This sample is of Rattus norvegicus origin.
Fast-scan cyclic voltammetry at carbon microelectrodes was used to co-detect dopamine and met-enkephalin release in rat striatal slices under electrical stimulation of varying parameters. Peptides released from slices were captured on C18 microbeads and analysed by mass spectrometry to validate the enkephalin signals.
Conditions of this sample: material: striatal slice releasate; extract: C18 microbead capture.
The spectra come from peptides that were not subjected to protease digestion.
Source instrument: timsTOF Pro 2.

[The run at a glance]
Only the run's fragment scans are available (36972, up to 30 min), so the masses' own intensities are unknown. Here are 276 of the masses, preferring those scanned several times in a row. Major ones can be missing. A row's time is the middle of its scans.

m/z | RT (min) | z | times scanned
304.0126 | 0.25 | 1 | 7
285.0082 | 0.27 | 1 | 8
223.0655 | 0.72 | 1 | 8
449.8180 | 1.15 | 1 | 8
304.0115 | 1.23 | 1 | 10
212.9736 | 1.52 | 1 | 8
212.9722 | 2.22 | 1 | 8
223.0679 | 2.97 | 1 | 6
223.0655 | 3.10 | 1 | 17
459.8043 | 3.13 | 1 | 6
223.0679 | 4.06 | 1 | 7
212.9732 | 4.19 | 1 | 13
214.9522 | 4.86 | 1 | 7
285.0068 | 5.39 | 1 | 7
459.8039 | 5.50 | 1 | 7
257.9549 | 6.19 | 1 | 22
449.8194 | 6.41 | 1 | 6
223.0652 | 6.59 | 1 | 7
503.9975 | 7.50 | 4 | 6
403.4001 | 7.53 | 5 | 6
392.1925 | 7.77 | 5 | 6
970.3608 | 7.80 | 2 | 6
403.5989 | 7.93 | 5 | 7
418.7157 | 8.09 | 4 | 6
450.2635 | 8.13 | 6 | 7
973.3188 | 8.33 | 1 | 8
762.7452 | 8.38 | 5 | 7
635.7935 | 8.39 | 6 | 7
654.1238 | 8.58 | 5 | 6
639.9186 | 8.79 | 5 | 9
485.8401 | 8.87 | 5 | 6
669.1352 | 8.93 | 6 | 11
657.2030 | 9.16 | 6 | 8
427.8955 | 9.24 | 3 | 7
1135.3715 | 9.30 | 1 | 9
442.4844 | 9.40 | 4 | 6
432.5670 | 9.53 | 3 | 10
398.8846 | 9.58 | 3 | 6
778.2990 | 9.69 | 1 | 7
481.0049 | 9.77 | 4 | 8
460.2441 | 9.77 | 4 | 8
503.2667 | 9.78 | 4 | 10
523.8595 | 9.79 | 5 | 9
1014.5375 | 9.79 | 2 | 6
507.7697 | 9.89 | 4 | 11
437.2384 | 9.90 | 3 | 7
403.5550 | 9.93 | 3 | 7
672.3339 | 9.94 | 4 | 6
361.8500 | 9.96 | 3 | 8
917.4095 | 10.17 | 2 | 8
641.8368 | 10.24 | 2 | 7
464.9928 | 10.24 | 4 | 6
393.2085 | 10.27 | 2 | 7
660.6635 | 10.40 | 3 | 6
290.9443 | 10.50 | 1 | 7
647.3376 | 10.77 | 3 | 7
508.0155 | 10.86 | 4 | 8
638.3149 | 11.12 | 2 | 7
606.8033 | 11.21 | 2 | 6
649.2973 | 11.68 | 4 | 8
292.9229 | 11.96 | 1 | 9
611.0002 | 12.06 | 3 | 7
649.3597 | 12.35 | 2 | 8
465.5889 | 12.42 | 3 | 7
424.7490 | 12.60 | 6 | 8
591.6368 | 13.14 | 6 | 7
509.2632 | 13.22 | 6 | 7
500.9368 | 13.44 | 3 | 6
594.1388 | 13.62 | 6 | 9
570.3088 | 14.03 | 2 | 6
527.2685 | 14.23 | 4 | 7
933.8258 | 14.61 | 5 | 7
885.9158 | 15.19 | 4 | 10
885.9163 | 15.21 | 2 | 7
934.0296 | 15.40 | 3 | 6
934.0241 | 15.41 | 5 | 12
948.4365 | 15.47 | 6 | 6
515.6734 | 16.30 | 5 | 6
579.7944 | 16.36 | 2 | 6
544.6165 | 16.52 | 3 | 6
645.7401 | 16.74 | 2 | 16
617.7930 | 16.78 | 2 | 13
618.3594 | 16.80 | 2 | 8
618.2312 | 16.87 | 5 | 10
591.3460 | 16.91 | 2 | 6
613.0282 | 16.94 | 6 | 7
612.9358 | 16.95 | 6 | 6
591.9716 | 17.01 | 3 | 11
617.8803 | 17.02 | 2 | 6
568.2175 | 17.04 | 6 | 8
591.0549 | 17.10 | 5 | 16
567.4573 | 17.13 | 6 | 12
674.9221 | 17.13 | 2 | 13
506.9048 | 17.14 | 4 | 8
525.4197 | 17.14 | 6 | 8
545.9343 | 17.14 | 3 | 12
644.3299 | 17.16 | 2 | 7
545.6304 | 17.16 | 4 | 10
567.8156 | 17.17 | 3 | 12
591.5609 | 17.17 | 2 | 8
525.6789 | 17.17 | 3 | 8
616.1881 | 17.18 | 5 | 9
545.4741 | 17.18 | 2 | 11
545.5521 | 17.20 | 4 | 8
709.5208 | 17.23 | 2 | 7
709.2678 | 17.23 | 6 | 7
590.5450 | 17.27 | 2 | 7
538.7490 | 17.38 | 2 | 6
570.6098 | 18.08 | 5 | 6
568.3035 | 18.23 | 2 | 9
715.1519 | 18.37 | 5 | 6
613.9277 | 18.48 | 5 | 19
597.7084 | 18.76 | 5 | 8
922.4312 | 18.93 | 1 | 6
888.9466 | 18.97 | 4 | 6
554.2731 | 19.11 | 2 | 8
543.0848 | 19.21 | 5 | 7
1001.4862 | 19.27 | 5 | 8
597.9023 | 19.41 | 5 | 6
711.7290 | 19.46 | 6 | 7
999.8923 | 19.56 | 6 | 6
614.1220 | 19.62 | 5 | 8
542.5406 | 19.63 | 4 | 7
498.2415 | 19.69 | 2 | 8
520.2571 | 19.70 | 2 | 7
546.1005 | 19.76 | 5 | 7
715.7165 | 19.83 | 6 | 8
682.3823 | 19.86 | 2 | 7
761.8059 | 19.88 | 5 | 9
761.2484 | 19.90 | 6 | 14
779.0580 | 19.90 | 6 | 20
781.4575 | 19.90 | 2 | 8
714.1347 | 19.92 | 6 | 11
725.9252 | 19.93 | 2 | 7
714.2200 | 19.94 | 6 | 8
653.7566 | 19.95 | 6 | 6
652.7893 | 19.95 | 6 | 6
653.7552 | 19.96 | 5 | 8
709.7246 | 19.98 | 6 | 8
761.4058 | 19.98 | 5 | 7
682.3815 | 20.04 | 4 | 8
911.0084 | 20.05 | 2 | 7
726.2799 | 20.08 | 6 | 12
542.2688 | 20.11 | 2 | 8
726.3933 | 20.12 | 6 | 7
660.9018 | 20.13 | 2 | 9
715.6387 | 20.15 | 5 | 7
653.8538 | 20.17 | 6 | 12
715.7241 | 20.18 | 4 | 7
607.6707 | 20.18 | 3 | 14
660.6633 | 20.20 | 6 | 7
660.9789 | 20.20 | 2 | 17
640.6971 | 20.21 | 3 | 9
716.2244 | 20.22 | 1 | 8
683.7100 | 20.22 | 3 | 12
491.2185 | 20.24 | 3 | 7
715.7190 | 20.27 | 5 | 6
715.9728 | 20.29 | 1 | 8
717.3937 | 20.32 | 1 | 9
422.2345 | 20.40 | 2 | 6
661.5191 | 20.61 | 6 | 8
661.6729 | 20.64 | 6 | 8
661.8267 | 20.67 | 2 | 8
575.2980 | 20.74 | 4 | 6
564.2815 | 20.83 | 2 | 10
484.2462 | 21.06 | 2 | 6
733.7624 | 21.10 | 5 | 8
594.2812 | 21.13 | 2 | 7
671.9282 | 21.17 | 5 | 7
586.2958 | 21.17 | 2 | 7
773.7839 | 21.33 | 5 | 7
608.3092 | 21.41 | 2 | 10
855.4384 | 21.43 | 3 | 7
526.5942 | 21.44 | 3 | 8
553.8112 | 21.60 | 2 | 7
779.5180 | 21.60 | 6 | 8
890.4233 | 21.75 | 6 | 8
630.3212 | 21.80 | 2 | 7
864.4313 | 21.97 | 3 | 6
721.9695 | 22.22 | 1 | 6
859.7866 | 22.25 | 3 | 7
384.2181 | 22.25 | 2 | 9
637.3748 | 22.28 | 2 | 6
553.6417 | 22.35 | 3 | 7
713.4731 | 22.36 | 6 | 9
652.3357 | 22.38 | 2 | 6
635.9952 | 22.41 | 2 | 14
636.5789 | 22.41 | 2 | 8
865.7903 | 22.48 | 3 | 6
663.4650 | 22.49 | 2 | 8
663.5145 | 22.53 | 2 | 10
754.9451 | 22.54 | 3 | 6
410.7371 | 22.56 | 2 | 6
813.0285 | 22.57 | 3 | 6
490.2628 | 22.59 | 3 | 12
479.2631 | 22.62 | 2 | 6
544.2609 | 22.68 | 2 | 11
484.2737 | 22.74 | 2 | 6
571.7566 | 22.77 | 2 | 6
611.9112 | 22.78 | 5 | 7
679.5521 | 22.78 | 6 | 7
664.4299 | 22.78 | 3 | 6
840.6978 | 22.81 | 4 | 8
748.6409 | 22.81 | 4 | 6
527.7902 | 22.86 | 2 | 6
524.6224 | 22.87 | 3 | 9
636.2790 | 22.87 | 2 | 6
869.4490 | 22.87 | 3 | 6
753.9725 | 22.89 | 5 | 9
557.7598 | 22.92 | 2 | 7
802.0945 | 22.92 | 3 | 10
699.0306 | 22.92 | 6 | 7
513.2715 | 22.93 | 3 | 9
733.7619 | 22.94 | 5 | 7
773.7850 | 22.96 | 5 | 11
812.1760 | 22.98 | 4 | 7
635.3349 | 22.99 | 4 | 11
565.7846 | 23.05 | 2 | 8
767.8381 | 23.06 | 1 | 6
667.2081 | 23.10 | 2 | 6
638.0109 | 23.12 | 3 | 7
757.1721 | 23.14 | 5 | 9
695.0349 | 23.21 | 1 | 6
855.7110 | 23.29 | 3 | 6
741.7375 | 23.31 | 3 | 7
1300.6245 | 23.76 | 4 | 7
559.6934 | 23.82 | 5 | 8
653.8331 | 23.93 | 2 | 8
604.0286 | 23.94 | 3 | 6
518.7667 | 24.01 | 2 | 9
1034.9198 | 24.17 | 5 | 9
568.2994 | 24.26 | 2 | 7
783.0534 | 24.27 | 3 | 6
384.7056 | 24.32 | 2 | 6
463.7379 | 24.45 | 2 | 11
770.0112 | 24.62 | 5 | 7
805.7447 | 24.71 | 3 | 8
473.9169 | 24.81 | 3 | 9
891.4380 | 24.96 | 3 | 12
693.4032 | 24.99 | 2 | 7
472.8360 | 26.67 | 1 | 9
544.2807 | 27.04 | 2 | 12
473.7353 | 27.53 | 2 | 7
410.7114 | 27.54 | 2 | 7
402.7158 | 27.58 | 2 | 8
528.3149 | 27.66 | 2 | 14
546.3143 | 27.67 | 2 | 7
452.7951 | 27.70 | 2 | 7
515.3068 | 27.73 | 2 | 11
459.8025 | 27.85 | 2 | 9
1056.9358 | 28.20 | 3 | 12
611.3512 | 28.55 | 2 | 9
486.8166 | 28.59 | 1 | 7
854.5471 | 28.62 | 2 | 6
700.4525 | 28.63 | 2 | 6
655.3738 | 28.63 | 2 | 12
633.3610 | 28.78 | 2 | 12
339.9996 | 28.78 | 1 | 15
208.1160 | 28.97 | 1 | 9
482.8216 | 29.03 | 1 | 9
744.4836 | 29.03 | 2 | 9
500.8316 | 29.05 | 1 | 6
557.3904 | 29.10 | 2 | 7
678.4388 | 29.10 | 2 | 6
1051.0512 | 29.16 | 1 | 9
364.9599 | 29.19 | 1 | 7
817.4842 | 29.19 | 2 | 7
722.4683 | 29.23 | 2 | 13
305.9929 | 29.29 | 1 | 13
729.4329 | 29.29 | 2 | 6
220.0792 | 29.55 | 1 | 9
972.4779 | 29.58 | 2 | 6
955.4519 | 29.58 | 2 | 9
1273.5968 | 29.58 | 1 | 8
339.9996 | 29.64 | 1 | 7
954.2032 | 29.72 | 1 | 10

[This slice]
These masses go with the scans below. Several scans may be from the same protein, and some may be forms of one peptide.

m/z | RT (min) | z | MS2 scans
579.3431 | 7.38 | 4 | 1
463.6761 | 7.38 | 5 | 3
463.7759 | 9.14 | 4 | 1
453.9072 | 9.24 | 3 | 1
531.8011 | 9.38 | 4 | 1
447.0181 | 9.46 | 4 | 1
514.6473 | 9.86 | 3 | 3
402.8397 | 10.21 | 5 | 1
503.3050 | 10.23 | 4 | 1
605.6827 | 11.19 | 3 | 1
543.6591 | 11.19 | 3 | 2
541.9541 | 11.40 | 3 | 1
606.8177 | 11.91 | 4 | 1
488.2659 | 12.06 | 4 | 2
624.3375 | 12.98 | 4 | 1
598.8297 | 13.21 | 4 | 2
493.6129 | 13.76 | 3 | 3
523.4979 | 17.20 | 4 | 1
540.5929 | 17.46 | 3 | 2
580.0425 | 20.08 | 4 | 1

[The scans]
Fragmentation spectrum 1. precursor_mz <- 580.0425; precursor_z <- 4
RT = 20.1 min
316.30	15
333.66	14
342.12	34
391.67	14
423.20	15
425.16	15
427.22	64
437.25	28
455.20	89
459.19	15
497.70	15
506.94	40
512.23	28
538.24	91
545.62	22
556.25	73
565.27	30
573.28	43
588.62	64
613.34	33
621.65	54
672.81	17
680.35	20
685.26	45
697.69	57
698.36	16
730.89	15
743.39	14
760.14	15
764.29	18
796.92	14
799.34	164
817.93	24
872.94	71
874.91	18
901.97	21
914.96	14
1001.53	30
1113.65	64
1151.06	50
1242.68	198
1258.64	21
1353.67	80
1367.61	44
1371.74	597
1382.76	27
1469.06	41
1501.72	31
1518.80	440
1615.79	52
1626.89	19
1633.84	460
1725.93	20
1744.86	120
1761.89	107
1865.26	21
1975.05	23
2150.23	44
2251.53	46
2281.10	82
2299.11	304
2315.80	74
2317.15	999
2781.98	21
Interpreted peaks: 2317.15 -> prec, 1371.74 -> y11, 1633.84 -> y13, 1518.80 -> y12, 1242.68 -> y10, 799.34 -> b7, 1744.86 -> y14-NH3, 1761.89 -> y14, 538.24 -> b5-H2O, 455.20 -> b4, 556.25 -> b5, 872.94 -> y14-NH3++, 427.22 -> a4, 1113.65 -> y9, 697.69 -> y17+++, 621.65 -> y15+++, 1615.79 -> y13-H2O, 506.94 -> y12+++, 342.12 -> b3, 613.34 -> y10-NH3++, 1501.72 -> y12-NH3, 698.36 -> y6-H2O
Interpretation: PEDLTQDFEELKREERGLL
How sure: high
Close rivals: none found
From: Microtubule-associated protein 1A (Map1a, P34926)

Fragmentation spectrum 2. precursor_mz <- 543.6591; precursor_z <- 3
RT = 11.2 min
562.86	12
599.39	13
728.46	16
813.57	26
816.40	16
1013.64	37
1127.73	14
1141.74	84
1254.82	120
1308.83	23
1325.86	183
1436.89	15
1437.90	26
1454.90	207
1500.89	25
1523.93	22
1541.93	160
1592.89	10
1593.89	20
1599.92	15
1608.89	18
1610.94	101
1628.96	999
Interpreted peaks: 1628.96 -> prec, 1454.90 -> y12, 1325.86 -> y11, 1541.93 -> y13, 1254.82 -> y10, 1141.74 -> y9, 1013.64 -> y8, 1437.90 -> y12-H2O isotope, 813.57 -> y6, 1308.83 -> y11-NH3, 1523.93 -> y13-H2O, 816.40 -> b8, 1436.89 -> y12-H2O, 562.86 -> y9-NH3++
Interpretation: SSEALKAEKRRLIK
How sure: high
Close rivals: none found
From: Microtubule-associated protein 1A (Map1a, P34926)

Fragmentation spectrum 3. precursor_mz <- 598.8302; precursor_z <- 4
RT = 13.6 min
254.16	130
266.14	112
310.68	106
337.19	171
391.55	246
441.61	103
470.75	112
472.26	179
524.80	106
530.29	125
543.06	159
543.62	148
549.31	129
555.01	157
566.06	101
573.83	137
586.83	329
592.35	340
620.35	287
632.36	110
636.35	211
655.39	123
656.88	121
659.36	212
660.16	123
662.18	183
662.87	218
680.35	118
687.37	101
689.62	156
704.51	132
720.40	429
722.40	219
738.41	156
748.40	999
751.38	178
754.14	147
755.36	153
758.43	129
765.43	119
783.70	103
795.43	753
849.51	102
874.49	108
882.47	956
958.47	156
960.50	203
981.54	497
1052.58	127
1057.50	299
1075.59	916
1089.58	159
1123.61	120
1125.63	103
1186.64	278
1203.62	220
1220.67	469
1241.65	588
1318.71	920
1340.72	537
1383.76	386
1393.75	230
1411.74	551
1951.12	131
Interpreted peaks: 748.40 -> b7, 882.47 -> y8, 1075.59 -> b11, 795.43 -> y7, 1411.74 -> b15, 1340.72 -> b14, 981.54 -> y9, 1220.67 -> y12, 720.40 -> y6-H2O, 1383.76 -> a15, 592.35 -> a6, 586.83 -> b12++, 620.35 -> b6, 391.55 -> b12+++, 1393.75 -> b15-H2O, 1203.62 -> y12-NH3, 659.36 -> y13++, 337.19 -> b3-H2O, 738.41 -> y6, 254.16 -> b2, 549.31 -> b5, 1052.58 -> y10, 1123.61 -> y11, 266.14 -> b5-H2O++, 310.68 -> b6++
Interpretation: PRTPPAQKGAAPPAAVSGHRELAL
How sure: high
Close rivals: none found
From: Microtubule-associated protein 1A (Map1a, P34926)

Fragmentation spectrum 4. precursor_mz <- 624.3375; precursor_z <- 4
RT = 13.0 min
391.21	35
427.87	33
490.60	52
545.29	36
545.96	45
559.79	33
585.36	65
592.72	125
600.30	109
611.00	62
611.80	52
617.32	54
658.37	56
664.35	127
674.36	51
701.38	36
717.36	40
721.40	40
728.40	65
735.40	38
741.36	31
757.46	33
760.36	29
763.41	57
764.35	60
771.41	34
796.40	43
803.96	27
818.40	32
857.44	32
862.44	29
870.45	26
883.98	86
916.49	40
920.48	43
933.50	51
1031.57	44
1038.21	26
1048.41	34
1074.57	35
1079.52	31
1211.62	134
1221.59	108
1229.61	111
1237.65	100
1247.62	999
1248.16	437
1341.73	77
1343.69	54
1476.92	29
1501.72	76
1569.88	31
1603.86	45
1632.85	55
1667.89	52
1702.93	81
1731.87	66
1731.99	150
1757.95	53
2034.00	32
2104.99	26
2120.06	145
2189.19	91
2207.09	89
Interpreted peaks: 664.35 -> y6, 600.30 -> b6, 883.98 -> y16++, 1341.73 -> b13, 728.40 -> b7, 611.00 -> b17+++, 763.41 -> y7, 1632.85 -> b15, 490.60 -> b14+++, 735.40 -> b14++, 545.29 -> y5-H2O, 391.21 -> b8-H2O++, 1074.57 -> b20++, 857.44 -> b16-H2O++
Interpretation: RGLSGEKAVGKEEKYVVTSEKLS
How sure: fairly high
Close rivals: none found
From: Microtubule-associated protein 1A (Map1a, P34926)

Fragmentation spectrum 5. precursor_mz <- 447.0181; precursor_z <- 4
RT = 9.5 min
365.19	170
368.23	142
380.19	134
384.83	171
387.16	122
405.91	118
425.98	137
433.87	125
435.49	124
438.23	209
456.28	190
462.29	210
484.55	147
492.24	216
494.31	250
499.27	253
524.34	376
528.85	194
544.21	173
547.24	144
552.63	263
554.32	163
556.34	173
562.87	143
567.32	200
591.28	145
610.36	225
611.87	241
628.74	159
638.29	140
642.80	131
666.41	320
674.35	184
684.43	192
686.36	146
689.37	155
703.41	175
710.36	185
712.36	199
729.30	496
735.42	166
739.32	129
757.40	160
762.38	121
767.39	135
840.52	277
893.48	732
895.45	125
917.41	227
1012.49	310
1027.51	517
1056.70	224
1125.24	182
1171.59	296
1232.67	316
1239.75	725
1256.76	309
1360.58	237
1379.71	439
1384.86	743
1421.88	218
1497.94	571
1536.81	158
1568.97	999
Interpreted peaks: none made
Interpretation: no confident match

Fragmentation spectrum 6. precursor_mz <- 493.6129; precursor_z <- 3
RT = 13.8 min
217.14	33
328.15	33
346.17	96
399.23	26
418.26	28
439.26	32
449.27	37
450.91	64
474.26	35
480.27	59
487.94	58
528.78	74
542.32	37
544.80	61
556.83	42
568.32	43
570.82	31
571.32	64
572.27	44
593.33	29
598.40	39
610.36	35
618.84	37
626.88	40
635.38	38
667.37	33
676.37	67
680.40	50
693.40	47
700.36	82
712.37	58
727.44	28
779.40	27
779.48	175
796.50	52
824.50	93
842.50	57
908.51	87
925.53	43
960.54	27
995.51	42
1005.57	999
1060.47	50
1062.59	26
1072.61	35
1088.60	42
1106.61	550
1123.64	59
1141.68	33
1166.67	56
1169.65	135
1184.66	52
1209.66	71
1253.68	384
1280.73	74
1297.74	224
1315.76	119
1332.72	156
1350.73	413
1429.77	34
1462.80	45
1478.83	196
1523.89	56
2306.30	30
Interpreted peaks: 1005.57 -> y8, 1106.61 -> y9, 1350.73 -> y11, 1253.68 -> y10, 1297.74 -> b11, 1478.83 -> prec, 779.48 -> y6, 1332.72 -> y11-H2O, 346.17 -> int. PFT, 908.51 -> y7, 700.36 -> b6, 1280.73 -> b11-NH3, 571.32 -> b5, 450.91 -> y11+++, 544.80 -> y9-H2O++, 487.94 -> prec-NH3+++, 1166.67 -> b10-H2O, 1184.66 -> b10, 680.40 -> y5, 572.27 -> int. PFTPE, 1088.60 -> y9-H2O, 542.32 -> b9++, 618.84 -> y10-NH3++, 474.26 -> b4, 610.36 -> int. PEVRK, 667.37 -> y11-NH3++
Interpretation: KPFTPEVRKTLY
How sure: high
Close rivals: none found
From: Microtubule-associated protein 1A (Map1a, P34926)

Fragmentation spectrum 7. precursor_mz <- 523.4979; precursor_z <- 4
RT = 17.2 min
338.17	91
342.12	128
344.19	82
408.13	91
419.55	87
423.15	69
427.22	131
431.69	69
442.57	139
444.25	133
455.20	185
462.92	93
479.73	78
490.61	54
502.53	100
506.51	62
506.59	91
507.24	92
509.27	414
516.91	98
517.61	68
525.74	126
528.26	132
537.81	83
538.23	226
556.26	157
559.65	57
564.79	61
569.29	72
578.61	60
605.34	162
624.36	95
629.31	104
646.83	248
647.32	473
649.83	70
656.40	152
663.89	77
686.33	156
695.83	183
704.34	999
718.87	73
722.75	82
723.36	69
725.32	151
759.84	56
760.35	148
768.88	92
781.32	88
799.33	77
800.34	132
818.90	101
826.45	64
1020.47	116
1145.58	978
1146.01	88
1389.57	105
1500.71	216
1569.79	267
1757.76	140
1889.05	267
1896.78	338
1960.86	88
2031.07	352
Compared with scan 1, the neutral mass is about 226.18 Da lighter. The peaks in common include that scan's b3, b4, b5 and b7. Moved by the same mass: scan 1's y11 to 1145.58 (y9 here).
Interpreted peaks: 704.34 -> y11++, 1145.58 -> y9, 646.83 -> y10++, 455.20 -> b4, 695.83 -> y11-NH3++, 556.26 -> b5, 444.25 -> y7++, 528.26 -> a5, 427.22 -> a4, 342.12 -> b3, 818.90 -> y13++, 781.32 -> b7-H2O, 799.33 -> b7, 564.79 -> y9-NH3++, 759.84 -> y12-NH3++
Interpretation: PEDLTQDFEELKREERG
How sure: high
Close rivals: none found
From: Microtubule-associated protein 1A (Map1a, P34926)

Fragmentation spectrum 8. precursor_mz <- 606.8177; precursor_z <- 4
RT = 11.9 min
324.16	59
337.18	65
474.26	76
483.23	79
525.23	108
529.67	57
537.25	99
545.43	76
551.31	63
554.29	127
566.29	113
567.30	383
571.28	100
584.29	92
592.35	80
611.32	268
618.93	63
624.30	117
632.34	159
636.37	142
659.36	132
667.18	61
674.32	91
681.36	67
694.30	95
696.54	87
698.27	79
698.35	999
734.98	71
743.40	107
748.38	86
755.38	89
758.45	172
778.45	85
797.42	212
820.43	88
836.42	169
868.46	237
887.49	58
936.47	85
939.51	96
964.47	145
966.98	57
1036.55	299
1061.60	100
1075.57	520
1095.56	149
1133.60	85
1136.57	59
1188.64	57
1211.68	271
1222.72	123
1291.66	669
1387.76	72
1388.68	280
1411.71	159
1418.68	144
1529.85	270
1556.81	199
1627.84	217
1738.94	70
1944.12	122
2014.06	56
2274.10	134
Interpreted peaks: 698.35 -> y6, 1291.66 -> b13, 567.30 -> y11++, 1036.55 -> y10, 611.32 -> y5, 868.46 -> y8, 1627.84 -> b17, 797.42 -> y7, 1556.81 -> b16, 836.42 -> b8, 964.47 -> b9, 554.29 -> y4, 566.29 -> b11-H2O++, 743.40 -> b15++, 571.28 -> b5, 939.51 -> y9, 936.47 -> a9, 1133.60 -> y11, 1738.94 -> y18-H2O, 337.18 -> int. AAPP
Interpretation: SEPRTPPAQKGAAPPAAVSGHREL
How sure: fairly high
Close rivals: none found
From: Microtubule-associated protein 1A (Map1a, P34926)

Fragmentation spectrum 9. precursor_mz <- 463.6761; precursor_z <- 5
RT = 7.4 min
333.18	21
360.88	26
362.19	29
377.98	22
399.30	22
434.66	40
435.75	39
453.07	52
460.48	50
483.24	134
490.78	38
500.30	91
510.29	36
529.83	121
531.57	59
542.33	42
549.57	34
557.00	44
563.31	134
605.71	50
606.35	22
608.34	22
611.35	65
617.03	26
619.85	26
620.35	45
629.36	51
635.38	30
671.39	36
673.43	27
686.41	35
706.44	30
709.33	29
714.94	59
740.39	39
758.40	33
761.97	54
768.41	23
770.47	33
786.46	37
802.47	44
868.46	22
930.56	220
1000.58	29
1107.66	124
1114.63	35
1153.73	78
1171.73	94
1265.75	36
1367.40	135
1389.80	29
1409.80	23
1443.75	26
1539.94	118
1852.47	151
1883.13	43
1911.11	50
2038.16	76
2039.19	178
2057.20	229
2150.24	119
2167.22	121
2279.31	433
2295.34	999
Interpreted peaks: 2057.20 -> y16, 930.56 -> y7, 2039.19 -> y16-H2O, 483.24 -> b4-H2O, 563.31 -> b9-H2O++, 529.83 -> y8++, 2150.24 -> b17-H2O, 1539.94 -> y12-NH3, 1171.73 -> y9, 500.30 -> y4-NH3, 1153.73 -> y9-H2O, 2038.16 -> b16-NH3, 611.35 -> b5-H2O, 714.94 -> y11++, 629.36 -> b5, 1911.11 -> y15-H2O, 620.35 -> b10-NH3++, 802.47 -> y6, 542.33 -> int. KKER, 740.39 -> b6-H2O, 686.41 -> y16+++, 758.40 -> b6, 770.47 -> y12-NH3++, 706.44 -> y11-NH3++, 673.43 -> y5, 619.85 -> b10-H2O++, 868.46 -> b7-H2O
Interpretation: EKKDKEKKEIKKERKELK
How sure: high
Close rivals: none found
From: Microtubule-associated protein 1A (Map1a, P34926)

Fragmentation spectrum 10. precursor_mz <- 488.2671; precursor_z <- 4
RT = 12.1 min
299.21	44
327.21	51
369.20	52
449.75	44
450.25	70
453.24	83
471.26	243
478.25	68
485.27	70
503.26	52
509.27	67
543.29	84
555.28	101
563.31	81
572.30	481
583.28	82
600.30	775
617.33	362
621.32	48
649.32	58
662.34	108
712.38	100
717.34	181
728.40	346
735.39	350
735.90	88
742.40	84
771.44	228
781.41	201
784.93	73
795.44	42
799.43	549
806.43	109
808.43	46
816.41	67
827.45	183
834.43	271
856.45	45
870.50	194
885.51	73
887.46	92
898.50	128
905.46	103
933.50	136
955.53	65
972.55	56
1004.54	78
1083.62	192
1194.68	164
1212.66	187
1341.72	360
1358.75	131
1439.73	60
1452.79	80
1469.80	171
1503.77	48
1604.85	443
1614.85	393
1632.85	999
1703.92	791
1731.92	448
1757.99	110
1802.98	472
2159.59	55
Compared with scan 4, this peptide measures about 544.28 Da lighter. Recurring here: scan 4's b6, b7, b13, b14++ and b15.
Interpreted peaks: 1632.85 -> b15, 1703.92 -> a16, 600.30 -> b6, 799.43 -> b8, 572.30 -> a6, 1731.92 -> b16, 1604.85 -> a15, 1614.85 -> b15-H2O, 1341.72 -> b13, 735.39 -> b14++, 728.40 -> b7, 471.26 -> b5, 771.44 -> a8, 781.41 -> b8-H2O, 870.50 -> a9, 1083.62 -> b11, 1212.66 -> b12, 1469.80 -> b14, 898.50 -> b9, 662.34 -> b13-H2O++, 453.24 -> b5-H2O, 583.28 -> b6-NH3, 1452.79 -> b14-NH3, 478.25 -> b10++, 955.53 -> b10, 327.21 -> b3, 808.43 -> b15-NH3++, 299.21 -> a3, 449.75 -> b9++
Interpretation: RGLSGEKAVGKEEKYVVT
How sure: high
Close rivals: none found
From: Microtubule-associated protein 1A (Map1a, P34926)

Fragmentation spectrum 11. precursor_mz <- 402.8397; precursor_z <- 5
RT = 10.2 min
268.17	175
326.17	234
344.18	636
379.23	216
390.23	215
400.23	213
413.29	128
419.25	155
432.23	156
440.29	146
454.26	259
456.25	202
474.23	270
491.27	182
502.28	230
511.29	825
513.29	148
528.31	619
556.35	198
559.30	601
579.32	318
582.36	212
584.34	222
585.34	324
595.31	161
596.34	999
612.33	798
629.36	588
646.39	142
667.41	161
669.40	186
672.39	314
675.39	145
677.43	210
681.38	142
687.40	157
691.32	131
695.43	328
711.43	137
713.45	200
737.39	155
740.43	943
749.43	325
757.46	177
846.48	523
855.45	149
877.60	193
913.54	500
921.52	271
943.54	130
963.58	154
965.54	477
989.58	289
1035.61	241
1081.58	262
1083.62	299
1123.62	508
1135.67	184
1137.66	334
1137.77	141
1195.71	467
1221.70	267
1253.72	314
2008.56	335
Interpreted peaks: 740.43 -> b6-NH3, 511.29 -> b4-NH3, 612.33 -> b5-NH3, 344.18 -> y3, 528.31 -> b4, 559.30 -> y5, 629.36 -> b5, 965.54 -> b8-H2O, 695.43 -> int. PEVKKL, 672.39 -> y6, 1253.72 -> y11, 454.26 -> y4-H2O, 326.17 -> y3-H2O, 379.23 -> b6++, 400.23 -> int. RKD, 582.36 -> int. PEVKK, 757.46 -> b6, 268.17 -> b2-NH3, 419.25 -> b7-NH3++, 413.29 -> b3
Interpretation: KRKDTKPEVKKLSKPDL
How sure: fairly high
Close rivals: none found
From: Microtubule-associated protein 1A (Map1a, P34926)

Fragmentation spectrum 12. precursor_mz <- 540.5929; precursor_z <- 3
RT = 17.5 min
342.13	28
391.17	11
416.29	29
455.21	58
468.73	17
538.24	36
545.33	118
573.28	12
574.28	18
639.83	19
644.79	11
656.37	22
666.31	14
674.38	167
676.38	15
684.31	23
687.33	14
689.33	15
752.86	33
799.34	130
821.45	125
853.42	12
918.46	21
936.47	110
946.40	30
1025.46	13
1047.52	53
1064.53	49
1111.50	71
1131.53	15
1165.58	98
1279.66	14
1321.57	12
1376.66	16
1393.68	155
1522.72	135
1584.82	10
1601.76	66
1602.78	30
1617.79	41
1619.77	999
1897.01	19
Relative to scan 7, the neutral mass is about 471.21 Da lighter. Recurring here: scan 7's b3, b4 and b7. Moved by the same mass: scan 7's y9 to 674.38 (y5 here).
Interpreted peaks: 1619.77 -> prec, 674.38 -> y5, 1393.68 -> y11, 1522.72 -> y12, 799.34 -> b7, 821.45 -> y6, 545.33 -> y4, 936.47 -> y7, 1165.58 -> y9, 455.21 -> b4, 1064.53 -> y8, 538.24 -> b5-H2O, 752.86 -> y12-H2O++, 946.40 -> b8, 416.29 -> y3, 342.13 -> b3, 684.31 -> b6, 656.37 -> y5-H2O, 918.46 -> y7-H2O, 639.83 -> y10++, 574.28 -> y9-H2O++, 1376.66 -> y11-NH3, 666.31 -> b6-H2O
Interpretation: PEDLTQDFEELKR
How sure: high
Close rivals: none found
From: Microtubule-associated protein 1A (Map1a, P34926)

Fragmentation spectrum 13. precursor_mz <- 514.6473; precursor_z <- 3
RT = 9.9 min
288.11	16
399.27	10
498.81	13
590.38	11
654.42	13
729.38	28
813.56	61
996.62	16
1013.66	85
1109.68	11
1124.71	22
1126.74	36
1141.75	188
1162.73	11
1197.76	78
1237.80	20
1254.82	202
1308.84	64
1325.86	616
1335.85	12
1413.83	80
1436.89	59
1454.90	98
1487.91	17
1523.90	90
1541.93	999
Compared with scan 2, the neutral mass is about 87.04 Da lighter. The peaks in common include that scan's y6, y8, y9, y10, y11 and y12. Shifted by that mass: scan 2's b8 to 729.38 (b7 here).
Interpreted peaks: 1541.93 -> prec, 1325.86 -> y11, 1254.82 -> y10, 1141.75 -> y9, 1454.90 -> y12, 1013.66 -> y8, 1308.84 -> y11-NH3, 813.56 -> y6, 1436.89 -> y12-H2O, 729.38 -> b7, 1124.71 -> y9-NH3, 1237.80 -> y10-NH3, 996.62 -> y8-NH3, 288.11 -> b3, 654.42 -> y11-H2O++, 498.81 -> y8-NH3++
Interpretation: SEALKAEKRRLIK
How sure: high
Close rivals: none found
From: Microtubule-associated protein 1A (Map1a, P34926)

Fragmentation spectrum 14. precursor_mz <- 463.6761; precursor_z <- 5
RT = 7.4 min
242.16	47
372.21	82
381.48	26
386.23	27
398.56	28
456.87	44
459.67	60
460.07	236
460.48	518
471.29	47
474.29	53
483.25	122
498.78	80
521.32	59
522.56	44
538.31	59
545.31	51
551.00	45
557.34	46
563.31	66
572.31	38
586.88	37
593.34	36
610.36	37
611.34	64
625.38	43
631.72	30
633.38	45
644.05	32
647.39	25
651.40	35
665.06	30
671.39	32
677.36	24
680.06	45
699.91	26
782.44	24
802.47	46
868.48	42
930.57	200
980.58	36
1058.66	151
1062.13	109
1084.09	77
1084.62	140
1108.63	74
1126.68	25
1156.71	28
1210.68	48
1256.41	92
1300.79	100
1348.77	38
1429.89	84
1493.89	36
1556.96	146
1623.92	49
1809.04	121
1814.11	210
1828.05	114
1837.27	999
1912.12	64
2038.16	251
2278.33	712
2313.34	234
Interpreted peaks: 2038.16 -> b16-NH3, 460.07 -> prec-H2O^5, 1814.11 -> y14, 930.57 -> y7, 1058.66 -> y8, 1556.96 -> y12, 1084.62 -> b17++, 483.25 -> b4-H2O, 1300.79 -> y10, 372.21 -> y3-NH3, 498.78 -> b8-H2O++, 563.31 -> b9-H2O++, 1912.12 -> y15-NH3, 611.34 -> b5-H2O, 521.32 -> y8-NH3++, 1623.92 -> b13-H2O, 802.47 -> y6, 868.48 -> b7-H2O, 572.31 -> b9++, 386.23 -> b3
Interpretation: EKKDKEKKEIKKERKELK
How sure: high
Close rivals: none found
From: Microtubule-associated protein 1A (Map1a, P34926)

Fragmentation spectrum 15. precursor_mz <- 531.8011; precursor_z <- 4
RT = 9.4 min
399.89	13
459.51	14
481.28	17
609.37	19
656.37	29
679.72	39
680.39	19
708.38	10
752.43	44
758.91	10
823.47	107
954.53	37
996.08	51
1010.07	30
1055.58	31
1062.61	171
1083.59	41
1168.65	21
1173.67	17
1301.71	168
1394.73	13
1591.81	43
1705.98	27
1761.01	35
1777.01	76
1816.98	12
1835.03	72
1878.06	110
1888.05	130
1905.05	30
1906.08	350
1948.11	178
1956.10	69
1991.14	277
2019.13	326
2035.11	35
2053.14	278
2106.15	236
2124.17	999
Interpreted peaks: 2124.17 -> prec, 2019.13 -> b19, 2053.14 -> y19, 1991.14 -> a19, 1301.71 -> y12, 1888.05 -> b18-H2O, 823.47 -> b8, 1777.01 -> b17, 1956.10 -> y18, 2035.11 -> y19-H2O, 1010.07 -> b19++, 609.37 -> b6, 481.28 -> b5
Interpretation: APGRVKVDKGRAARGEKELS
How sure: fairly high
Close rivals: none found
From: Microtubule-associated protein 1A (Map1a, P34926)

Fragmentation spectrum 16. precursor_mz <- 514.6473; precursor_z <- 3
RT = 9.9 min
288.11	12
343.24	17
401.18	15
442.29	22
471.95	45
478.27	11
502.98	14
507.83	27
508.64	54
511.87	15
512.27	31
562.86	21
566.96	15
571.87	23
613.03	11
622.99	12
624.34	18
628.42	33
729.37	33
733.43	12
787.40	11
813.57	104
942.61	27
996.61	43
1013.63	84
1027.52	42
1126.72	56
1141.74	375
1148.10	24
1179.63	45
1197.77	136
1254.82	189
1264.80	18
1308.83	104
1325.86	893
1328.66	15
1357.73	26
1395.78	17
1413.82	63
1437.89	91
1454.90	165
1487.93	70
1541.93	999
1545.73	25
The same precursor as scan 13 and at about the same time. The peaks in common include scan 13's b3, b7, y6, y9, y10, y11 and y12.
Interpreted peaks: 1541.93 -> prec, 1325.86 -> y11, 1141.74 -> y9, 1254.82 -> y10, 1454.90 -> y12, 1308.83 -> y11-NH3, 813.57 -> y6, 508.64 -> prec-H2O+++, 996.61 -> y8-NH3, 729.37 -> b7, 512.27 -> b5-NH3, 942.61 -> y7, 562.86 -> y9-NH3++, 343.24 -> y5++, 288.11 -> b3
Interpretation: SEALKAEKRRLIK
How sure: high
Close rivals: none found
From: Microtubule-associated protein 1A (Map1a, P34926)

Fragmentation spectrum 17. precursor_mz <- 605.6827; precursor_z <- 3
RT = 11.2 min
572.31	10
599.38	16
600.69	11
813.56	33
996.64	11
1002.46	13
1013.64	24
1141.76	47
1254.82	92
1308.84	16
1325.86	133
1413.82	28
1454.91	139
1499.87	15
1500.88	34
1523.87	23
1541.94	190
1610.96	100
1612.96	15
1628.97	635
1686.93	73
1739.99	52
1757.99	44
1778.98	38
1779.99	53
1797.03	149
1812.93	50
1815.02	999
Against scan 2, this peptide measures about 186.07 Da heavier. The peaks in common include scan 2's y6, y8, y9, y10, y11, y12 and y13. Shifted by that mass: scan 2's b8 to 1002.46 (b10 here).
Interpreted peaks: 1815.02 -> prec, 1628.97 -> y14, 1541.94 -> y13, 1454.91 -> y12, 1325.86 -> y11, 1610.96 -> y14-H2O, 1254.82 -> y10, 1739.99 -> y15-H2O, 1141.76 -> y9, 1757.99 -> y15, 813.56 -> y6, 1013.64 -> y8, 1523.87 -> y13-H2O, 1308.84 -> y11-NH3, 1002.46 -> b10, 996.64 -> y8-NH3
Interpretation: GESSEALKAEKRRLIK
How sure: high
Close rivals: none found
From: Microtubule-associated protein 1A (Map1a, P34926)

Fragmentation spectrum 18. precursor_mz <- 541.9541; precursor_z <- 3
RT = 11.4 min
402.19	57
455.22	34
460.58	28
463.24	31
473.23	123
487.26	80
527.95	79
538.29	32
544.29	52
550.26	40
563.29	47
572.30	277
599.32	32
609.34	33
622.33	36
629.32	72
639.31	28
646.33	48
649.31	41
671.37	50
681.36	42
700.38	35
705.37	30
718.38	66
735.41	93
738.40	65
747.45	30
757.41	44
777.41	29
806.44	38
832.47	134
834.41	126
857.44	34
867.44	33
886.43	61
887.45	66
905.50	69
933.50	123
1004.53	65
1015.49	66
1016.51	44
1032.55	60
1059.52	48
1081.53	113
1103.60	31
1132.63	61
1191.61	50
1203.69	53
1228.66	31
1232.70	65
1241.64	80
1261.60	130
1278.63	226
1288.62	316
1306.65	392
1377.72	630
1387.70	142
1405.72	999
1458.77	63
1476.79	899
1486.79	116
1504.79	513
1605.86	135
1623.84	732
Compared with scan 10, the neutral mass is about 326.20 Da lighter. Shifted by that mass: that scan's b7 to 402.19 (b4 here), b8 to 473.23 (b5 here), b9 to 572.30 (b6 here), b10 to 629.32 (b7 here), b11 to 757.41 (b8 here).
Interpreted peaks: 1405.72 -> b13, 1476.79 -> a14, 1623.84 -> prec, 1377.72 -> a13, 1504.79 -> b14, 1306.65 -> b12, 1288.62 -> b12-H2O, 572.30 -> b6, 1387.70 -> b13-H2O, 473.23 -> b5, 1486.79 -> b14-H2O, 629.32 -> b7, 1015.49 -> b10, 738.40 -> y6, 402.19 -> b4, 563.29 -> b11-H2O++, 1016.51 -> b10 isotope, 757.41 -> b8, 455.22 -> b5-H2O, 867.44 -> y7, 609.34 -> y5, 463.24 -> y4-H2O
Interpretation: SGEKAVGKEEKYVVT
How sure: high
Close rivals: none found
From: Microtubule-associated protein 1A (Map1a, P34926)

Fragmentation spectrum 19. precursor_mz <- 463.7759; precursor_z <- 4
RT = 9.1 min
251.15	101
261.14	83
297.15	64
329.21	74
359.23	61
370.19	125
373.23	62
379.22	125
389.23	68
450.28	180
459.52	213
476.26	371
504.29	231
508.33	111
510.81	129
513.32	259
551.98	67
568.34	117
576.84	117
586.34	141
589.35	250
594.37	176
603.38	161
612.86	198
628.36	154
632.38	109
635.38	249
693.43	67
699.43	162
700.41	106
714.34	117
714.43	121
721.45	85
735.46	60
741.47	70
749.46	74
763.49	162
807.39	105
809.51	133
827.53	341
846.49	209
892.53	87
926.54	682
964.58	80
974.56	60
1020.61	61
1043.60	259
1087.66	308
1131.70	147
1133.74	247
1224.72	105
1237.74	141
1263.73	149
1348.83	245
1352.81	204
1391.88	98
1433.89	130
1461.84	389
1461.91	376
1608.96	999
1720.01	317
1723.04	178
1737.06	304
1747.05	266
Interpreted peaks: 1608.96 -> y14, 926.54 -> prec++, 476.26 -> y4, 1720.01 -> y15-NH3, 1087.66 -> y9, 1737.06 -> y15, 513.32 -> y13+++, 589.35 -> y5, 459.52 -> prec-NH3++++, 846.49 -> y7, 1352.81 -> y11, 612.86 -> y10++, 699.43 -> y6-H2O, 628.36 -> b6, 1263.73 -> b11, 379.22 -> b10+++, 568.34 -> b10++, 632.38 -> b11++, 700.41 -> y6-NH3, 1224.72 -> y10, 251.15 -> int. HL, 261.14 -> y2, 329.21 -> int. KIS, 389.23 -> y3, 297.15 -> b3-H2O, 359.23 -> y6++, 974.56 -> y8
Interpretation: DKAGKKHLKEKISKLE
How sure: high
Close rivals: none found
From: Microtubule-associated protein 1A (Map1a, P34926)

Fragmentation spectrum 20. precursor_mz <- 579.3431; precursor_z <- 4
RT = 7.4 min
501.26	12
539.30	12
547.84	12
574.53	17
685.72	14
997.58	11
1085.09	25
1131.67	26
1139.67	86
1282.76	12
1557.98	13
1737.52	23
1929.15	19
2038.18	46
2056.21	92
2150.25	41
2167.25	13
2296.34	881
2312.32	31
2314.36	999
Interpreted peaks: 2314.36 -> prec, 2038.18 -> b16-NH3, 2150.25 -> b17-H2O, 1929.15 -> y15, 685.72 -> b16+++, 2167.25 -> y17-H2O, 501.26 -> b4, 1282.76 -> y10-H2O, 997.58 -> b8-NH3
Interpretation: EKKDKEKKEIKKERKELK
How sure: low
Close rivals: none found
From: Microtubule-associated protein 1A (Map1a, P34926), if the peptide is right

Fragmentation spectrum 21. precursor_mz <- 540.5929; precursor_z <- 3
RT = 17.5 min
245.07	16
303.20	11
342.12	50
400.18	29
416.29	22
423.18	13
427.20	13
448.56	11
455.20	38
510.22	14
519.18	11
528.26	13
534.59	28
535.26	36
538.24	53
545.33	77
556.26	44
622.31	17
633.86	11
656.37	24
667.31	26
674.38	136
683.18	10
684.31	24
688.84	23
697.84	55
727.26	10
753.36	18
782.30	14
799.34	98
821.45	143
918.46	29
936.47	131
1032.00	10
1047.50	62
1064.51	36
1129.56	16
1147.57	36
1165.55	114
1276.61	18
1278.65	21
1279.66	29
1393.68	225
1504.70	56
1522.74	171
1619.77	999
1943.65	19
Same precursor as scan 12 and at about the same time. Shared peaks include that scan's y3, y4, y5, y6, y7, y8, y11 and y12.
Interpreted peaks: 1619.77 -> prec, 1393.68 -> y11, 1522.74 -> y12, 821.45 -> y6, 674.38 -> y5, 936.47 -> y7, 1165.55 -> y9, 799.34 -> b7, 545.33 -> y4, 1047.50 -> y8-NH3, 1504.70 -> y12-H2O, 538.24 -> b5-H2O, 342.12 -> b3, 556.26 -> b5, 455.20 -> b4, 1064.51 -> y8, 1147.57 -> y9-H2O, 1279.66 -> y10 isotope, 918.46 -> y7-H2O, 534.59 -> prec-H2O+++, 656.37 -> y5-H2O, 684.31 -> b6, 688.84 -> y11-NH3++, 416.29 -> y3, 1278.65 -> y10, 753.36 -> y12-NH3++, 245.07 -> int. ED, 782.30 -> b7-NH3, 528.26 -> a5, 303.20 -> y2
Interpretation: PEDLTQDFEELKR
How sure: high
Close rivals: none found
From: Microtubule-associated protein 1A (Map1a, P34926)

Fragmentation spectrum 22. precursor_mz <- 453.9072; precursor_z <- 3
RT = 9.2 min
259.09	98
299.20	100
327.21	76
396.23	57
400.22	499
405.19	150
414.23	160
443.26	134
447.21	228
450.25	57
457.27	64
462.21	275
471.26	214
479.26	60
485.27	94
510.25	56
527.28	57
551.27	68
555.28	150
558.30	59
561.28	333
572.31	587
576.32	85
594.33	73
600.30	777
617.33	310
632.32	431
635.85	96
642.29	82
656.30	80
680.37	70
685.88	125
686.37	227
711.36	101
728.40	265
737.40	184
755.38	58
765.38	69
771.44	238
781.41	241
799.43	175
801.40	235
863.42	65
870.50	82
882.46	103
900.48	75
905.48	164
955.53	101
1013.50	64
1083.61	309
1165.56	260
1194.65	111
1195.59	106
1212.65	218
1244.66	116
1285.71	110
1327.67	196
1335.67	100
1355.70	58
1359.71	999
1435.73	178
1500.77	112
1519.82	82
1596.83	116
Against scan 10, the neutral mass is about 590.34 Da lighter. The peaks in common include that scan's b3, b5, b6, b7, b8, b10, b11 and b12.
Interpreted peaks: 1359.71 -> prec, 600.30 -> b6, 572.31 -> a6, 400.22 -> b8++, 632.32 -> y6, 561.28 -> y5, 1083.61 -> b11, 462.21 -> y4, 728.40 -> b7, 781.41 -> b8-H2O, 771.44 -> a8, 1212.65 -> b12, 471.26 -> b5, 799.43 -> b8, 414.23 -> int. VGKE, 405.19 -> y3, 443.26 -> a5, 1194.65 -> b12-H2O, 1195.59 -> b12-NH3, 711.36 -> b7-NH3, 955.53 -> b10, 299.20 -> int. KAV, 259.09 -> y2-H2O, 327.21 -> b3, 396.23 -> b4-H2O
Interpretation: RGLSGEKAVGKEE
How sure: high
Close rivals: none found
From: Microtubule-associated protein 1A (Map1a, P34926)

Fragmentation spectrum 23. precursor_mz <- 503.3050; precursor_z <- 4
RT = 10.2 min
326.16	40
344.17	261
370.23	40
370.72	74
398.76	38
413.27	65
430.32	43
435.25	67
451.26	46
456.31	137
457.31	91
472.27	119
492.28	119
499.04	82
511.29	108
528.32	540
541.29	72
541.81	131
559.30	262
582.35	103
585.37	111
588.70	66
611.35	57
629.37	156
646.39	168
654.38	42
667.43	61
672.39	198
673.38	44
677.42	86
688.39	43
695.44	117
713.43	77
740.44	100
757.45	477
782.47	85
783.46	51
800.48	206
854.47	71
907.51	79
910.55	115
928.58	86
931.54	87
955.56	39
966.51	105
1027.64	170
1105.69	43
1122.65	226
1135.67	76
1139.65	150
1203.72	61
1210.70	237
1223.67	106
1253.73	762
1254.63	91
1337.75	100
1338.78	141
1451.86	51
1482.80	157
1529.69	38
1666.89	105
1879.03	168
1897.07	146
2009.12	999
Same neutral mass as scan 11, at another charge and at about the same time. Recurring here: that scan's b4, b5, b6, y3, y5, y6 and y11.
Interpreted peaks: 1253.73 -> y11, 528.32 -> b4, 757.45 -> b6, 559.30 -> y5, 344.17 -> y3, 1210.70 -> b10, 800.48 -> y7, 672.39 -> y6, 1027.64 -> y9, 629.37 -> b5, 1139.65 -> y10-NH3, 1338.78 -> b11, 541.81 -> b9++, 492.28 -> b8++, 472.27 -> y4, 695.44 -> int. PEVKKL, 910.55 -> y8-H2O, 511.29 -> b4-NH3, 966.51 -> b8-NH3, 582.35 -> int. PEVKK, 740.44 -> b6-NH3, 457.31 -> int. KKLS, 931.54 -> b16-NH3++, 928.58 -> y8, 782.47 -> y7-H2O, 499.04 -> prec-NH3++++, 370.72 -> b6-NH3++, 541.29 -> y5-H2O, 854.47 -> y15-H2O++, 588.70 -> b15+++, 611.35 -> b5-H2O, 1451.86 -> b12, 783.46 -> y7-NH3, 673.38 -> y6 isotope, 654.38 -> y6-H2O, 370.23 -> b6-H2O++, 326.16 -> y3-H2O
Interpretation: KRKDTKPEVKKLSKPDL
How sure: high
Close rivals: none found
From: Microtubule-associated protein 1A (Map1a, P34926)

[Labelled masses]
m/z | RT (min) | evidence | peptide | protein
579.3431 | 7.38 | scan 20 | EKKDKEKKEIKKERKELK (uncertain) | Map1a, if the peptide is right
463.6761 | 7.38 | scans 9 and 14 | EKKDKEKKEIKKERKELK | Map1a
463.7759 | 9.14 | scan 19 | DKAGKKHLKEKISKLE | Map1a
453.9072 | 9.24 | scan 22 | RGLSGEKAVGKEE | Map1a
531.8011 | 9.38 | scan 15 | APGRVKVDKGRAARGEKELS | Map1a
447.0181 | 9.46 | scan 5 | no label | -
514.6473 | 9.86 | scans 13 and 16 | SEALKAEKRRLIK | Map1a
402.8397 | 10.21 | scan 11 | KRKDTKPEVKKLSKPDL | Map1a
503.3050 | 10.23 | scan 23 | KRKDTKPEVKKLSKPDL | Map1a
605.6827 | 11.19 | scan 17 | GESSEALKAEKRRLIK | Map1a
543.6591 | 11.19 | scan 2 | SSEALKAEKRRLIK | Map1a
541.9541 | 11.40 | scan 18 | SGEKAVGKEEKYVVT | Map1a
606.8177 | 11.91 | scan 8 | SEPRTPPAQKGAAPPAAVSGHREL | Map1a
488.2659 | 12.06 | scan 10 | RGLSGEKAVGKEEKYVVT | Map1a
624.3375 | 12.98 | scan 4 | RGLSGEKAVGKEEKYVVTSEKLS | Map1a
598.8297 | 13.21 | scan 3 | PRTPPAQKGAAPPAAVSGHRELAL | Map1a
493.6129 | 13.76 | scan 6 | KPFTPEVRKTLY | Map1a
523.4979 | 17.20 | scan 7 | PEDLTQDFEELKREERG | Map1a
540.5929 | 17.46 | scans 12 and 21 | PEDLTQDFEELKR | Map1a
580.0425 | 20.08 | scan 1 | PEDLTQDFEELKREERGLL | Map1a

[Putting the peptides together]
- Scans 1, 2, 3, 4, 6, 7, 8, 9, 10, 11, 12, 13, 14, 15, 16, 17, 18, 19, 21, 22 and 23: 17 peptides of Microtubule-associated protein 1A (Map1a, P34926). These scans cover residues 382-431, 448-476, 480-525, 528-546 and 928-950 of its 2774 residues. Scan 20 may belong here too.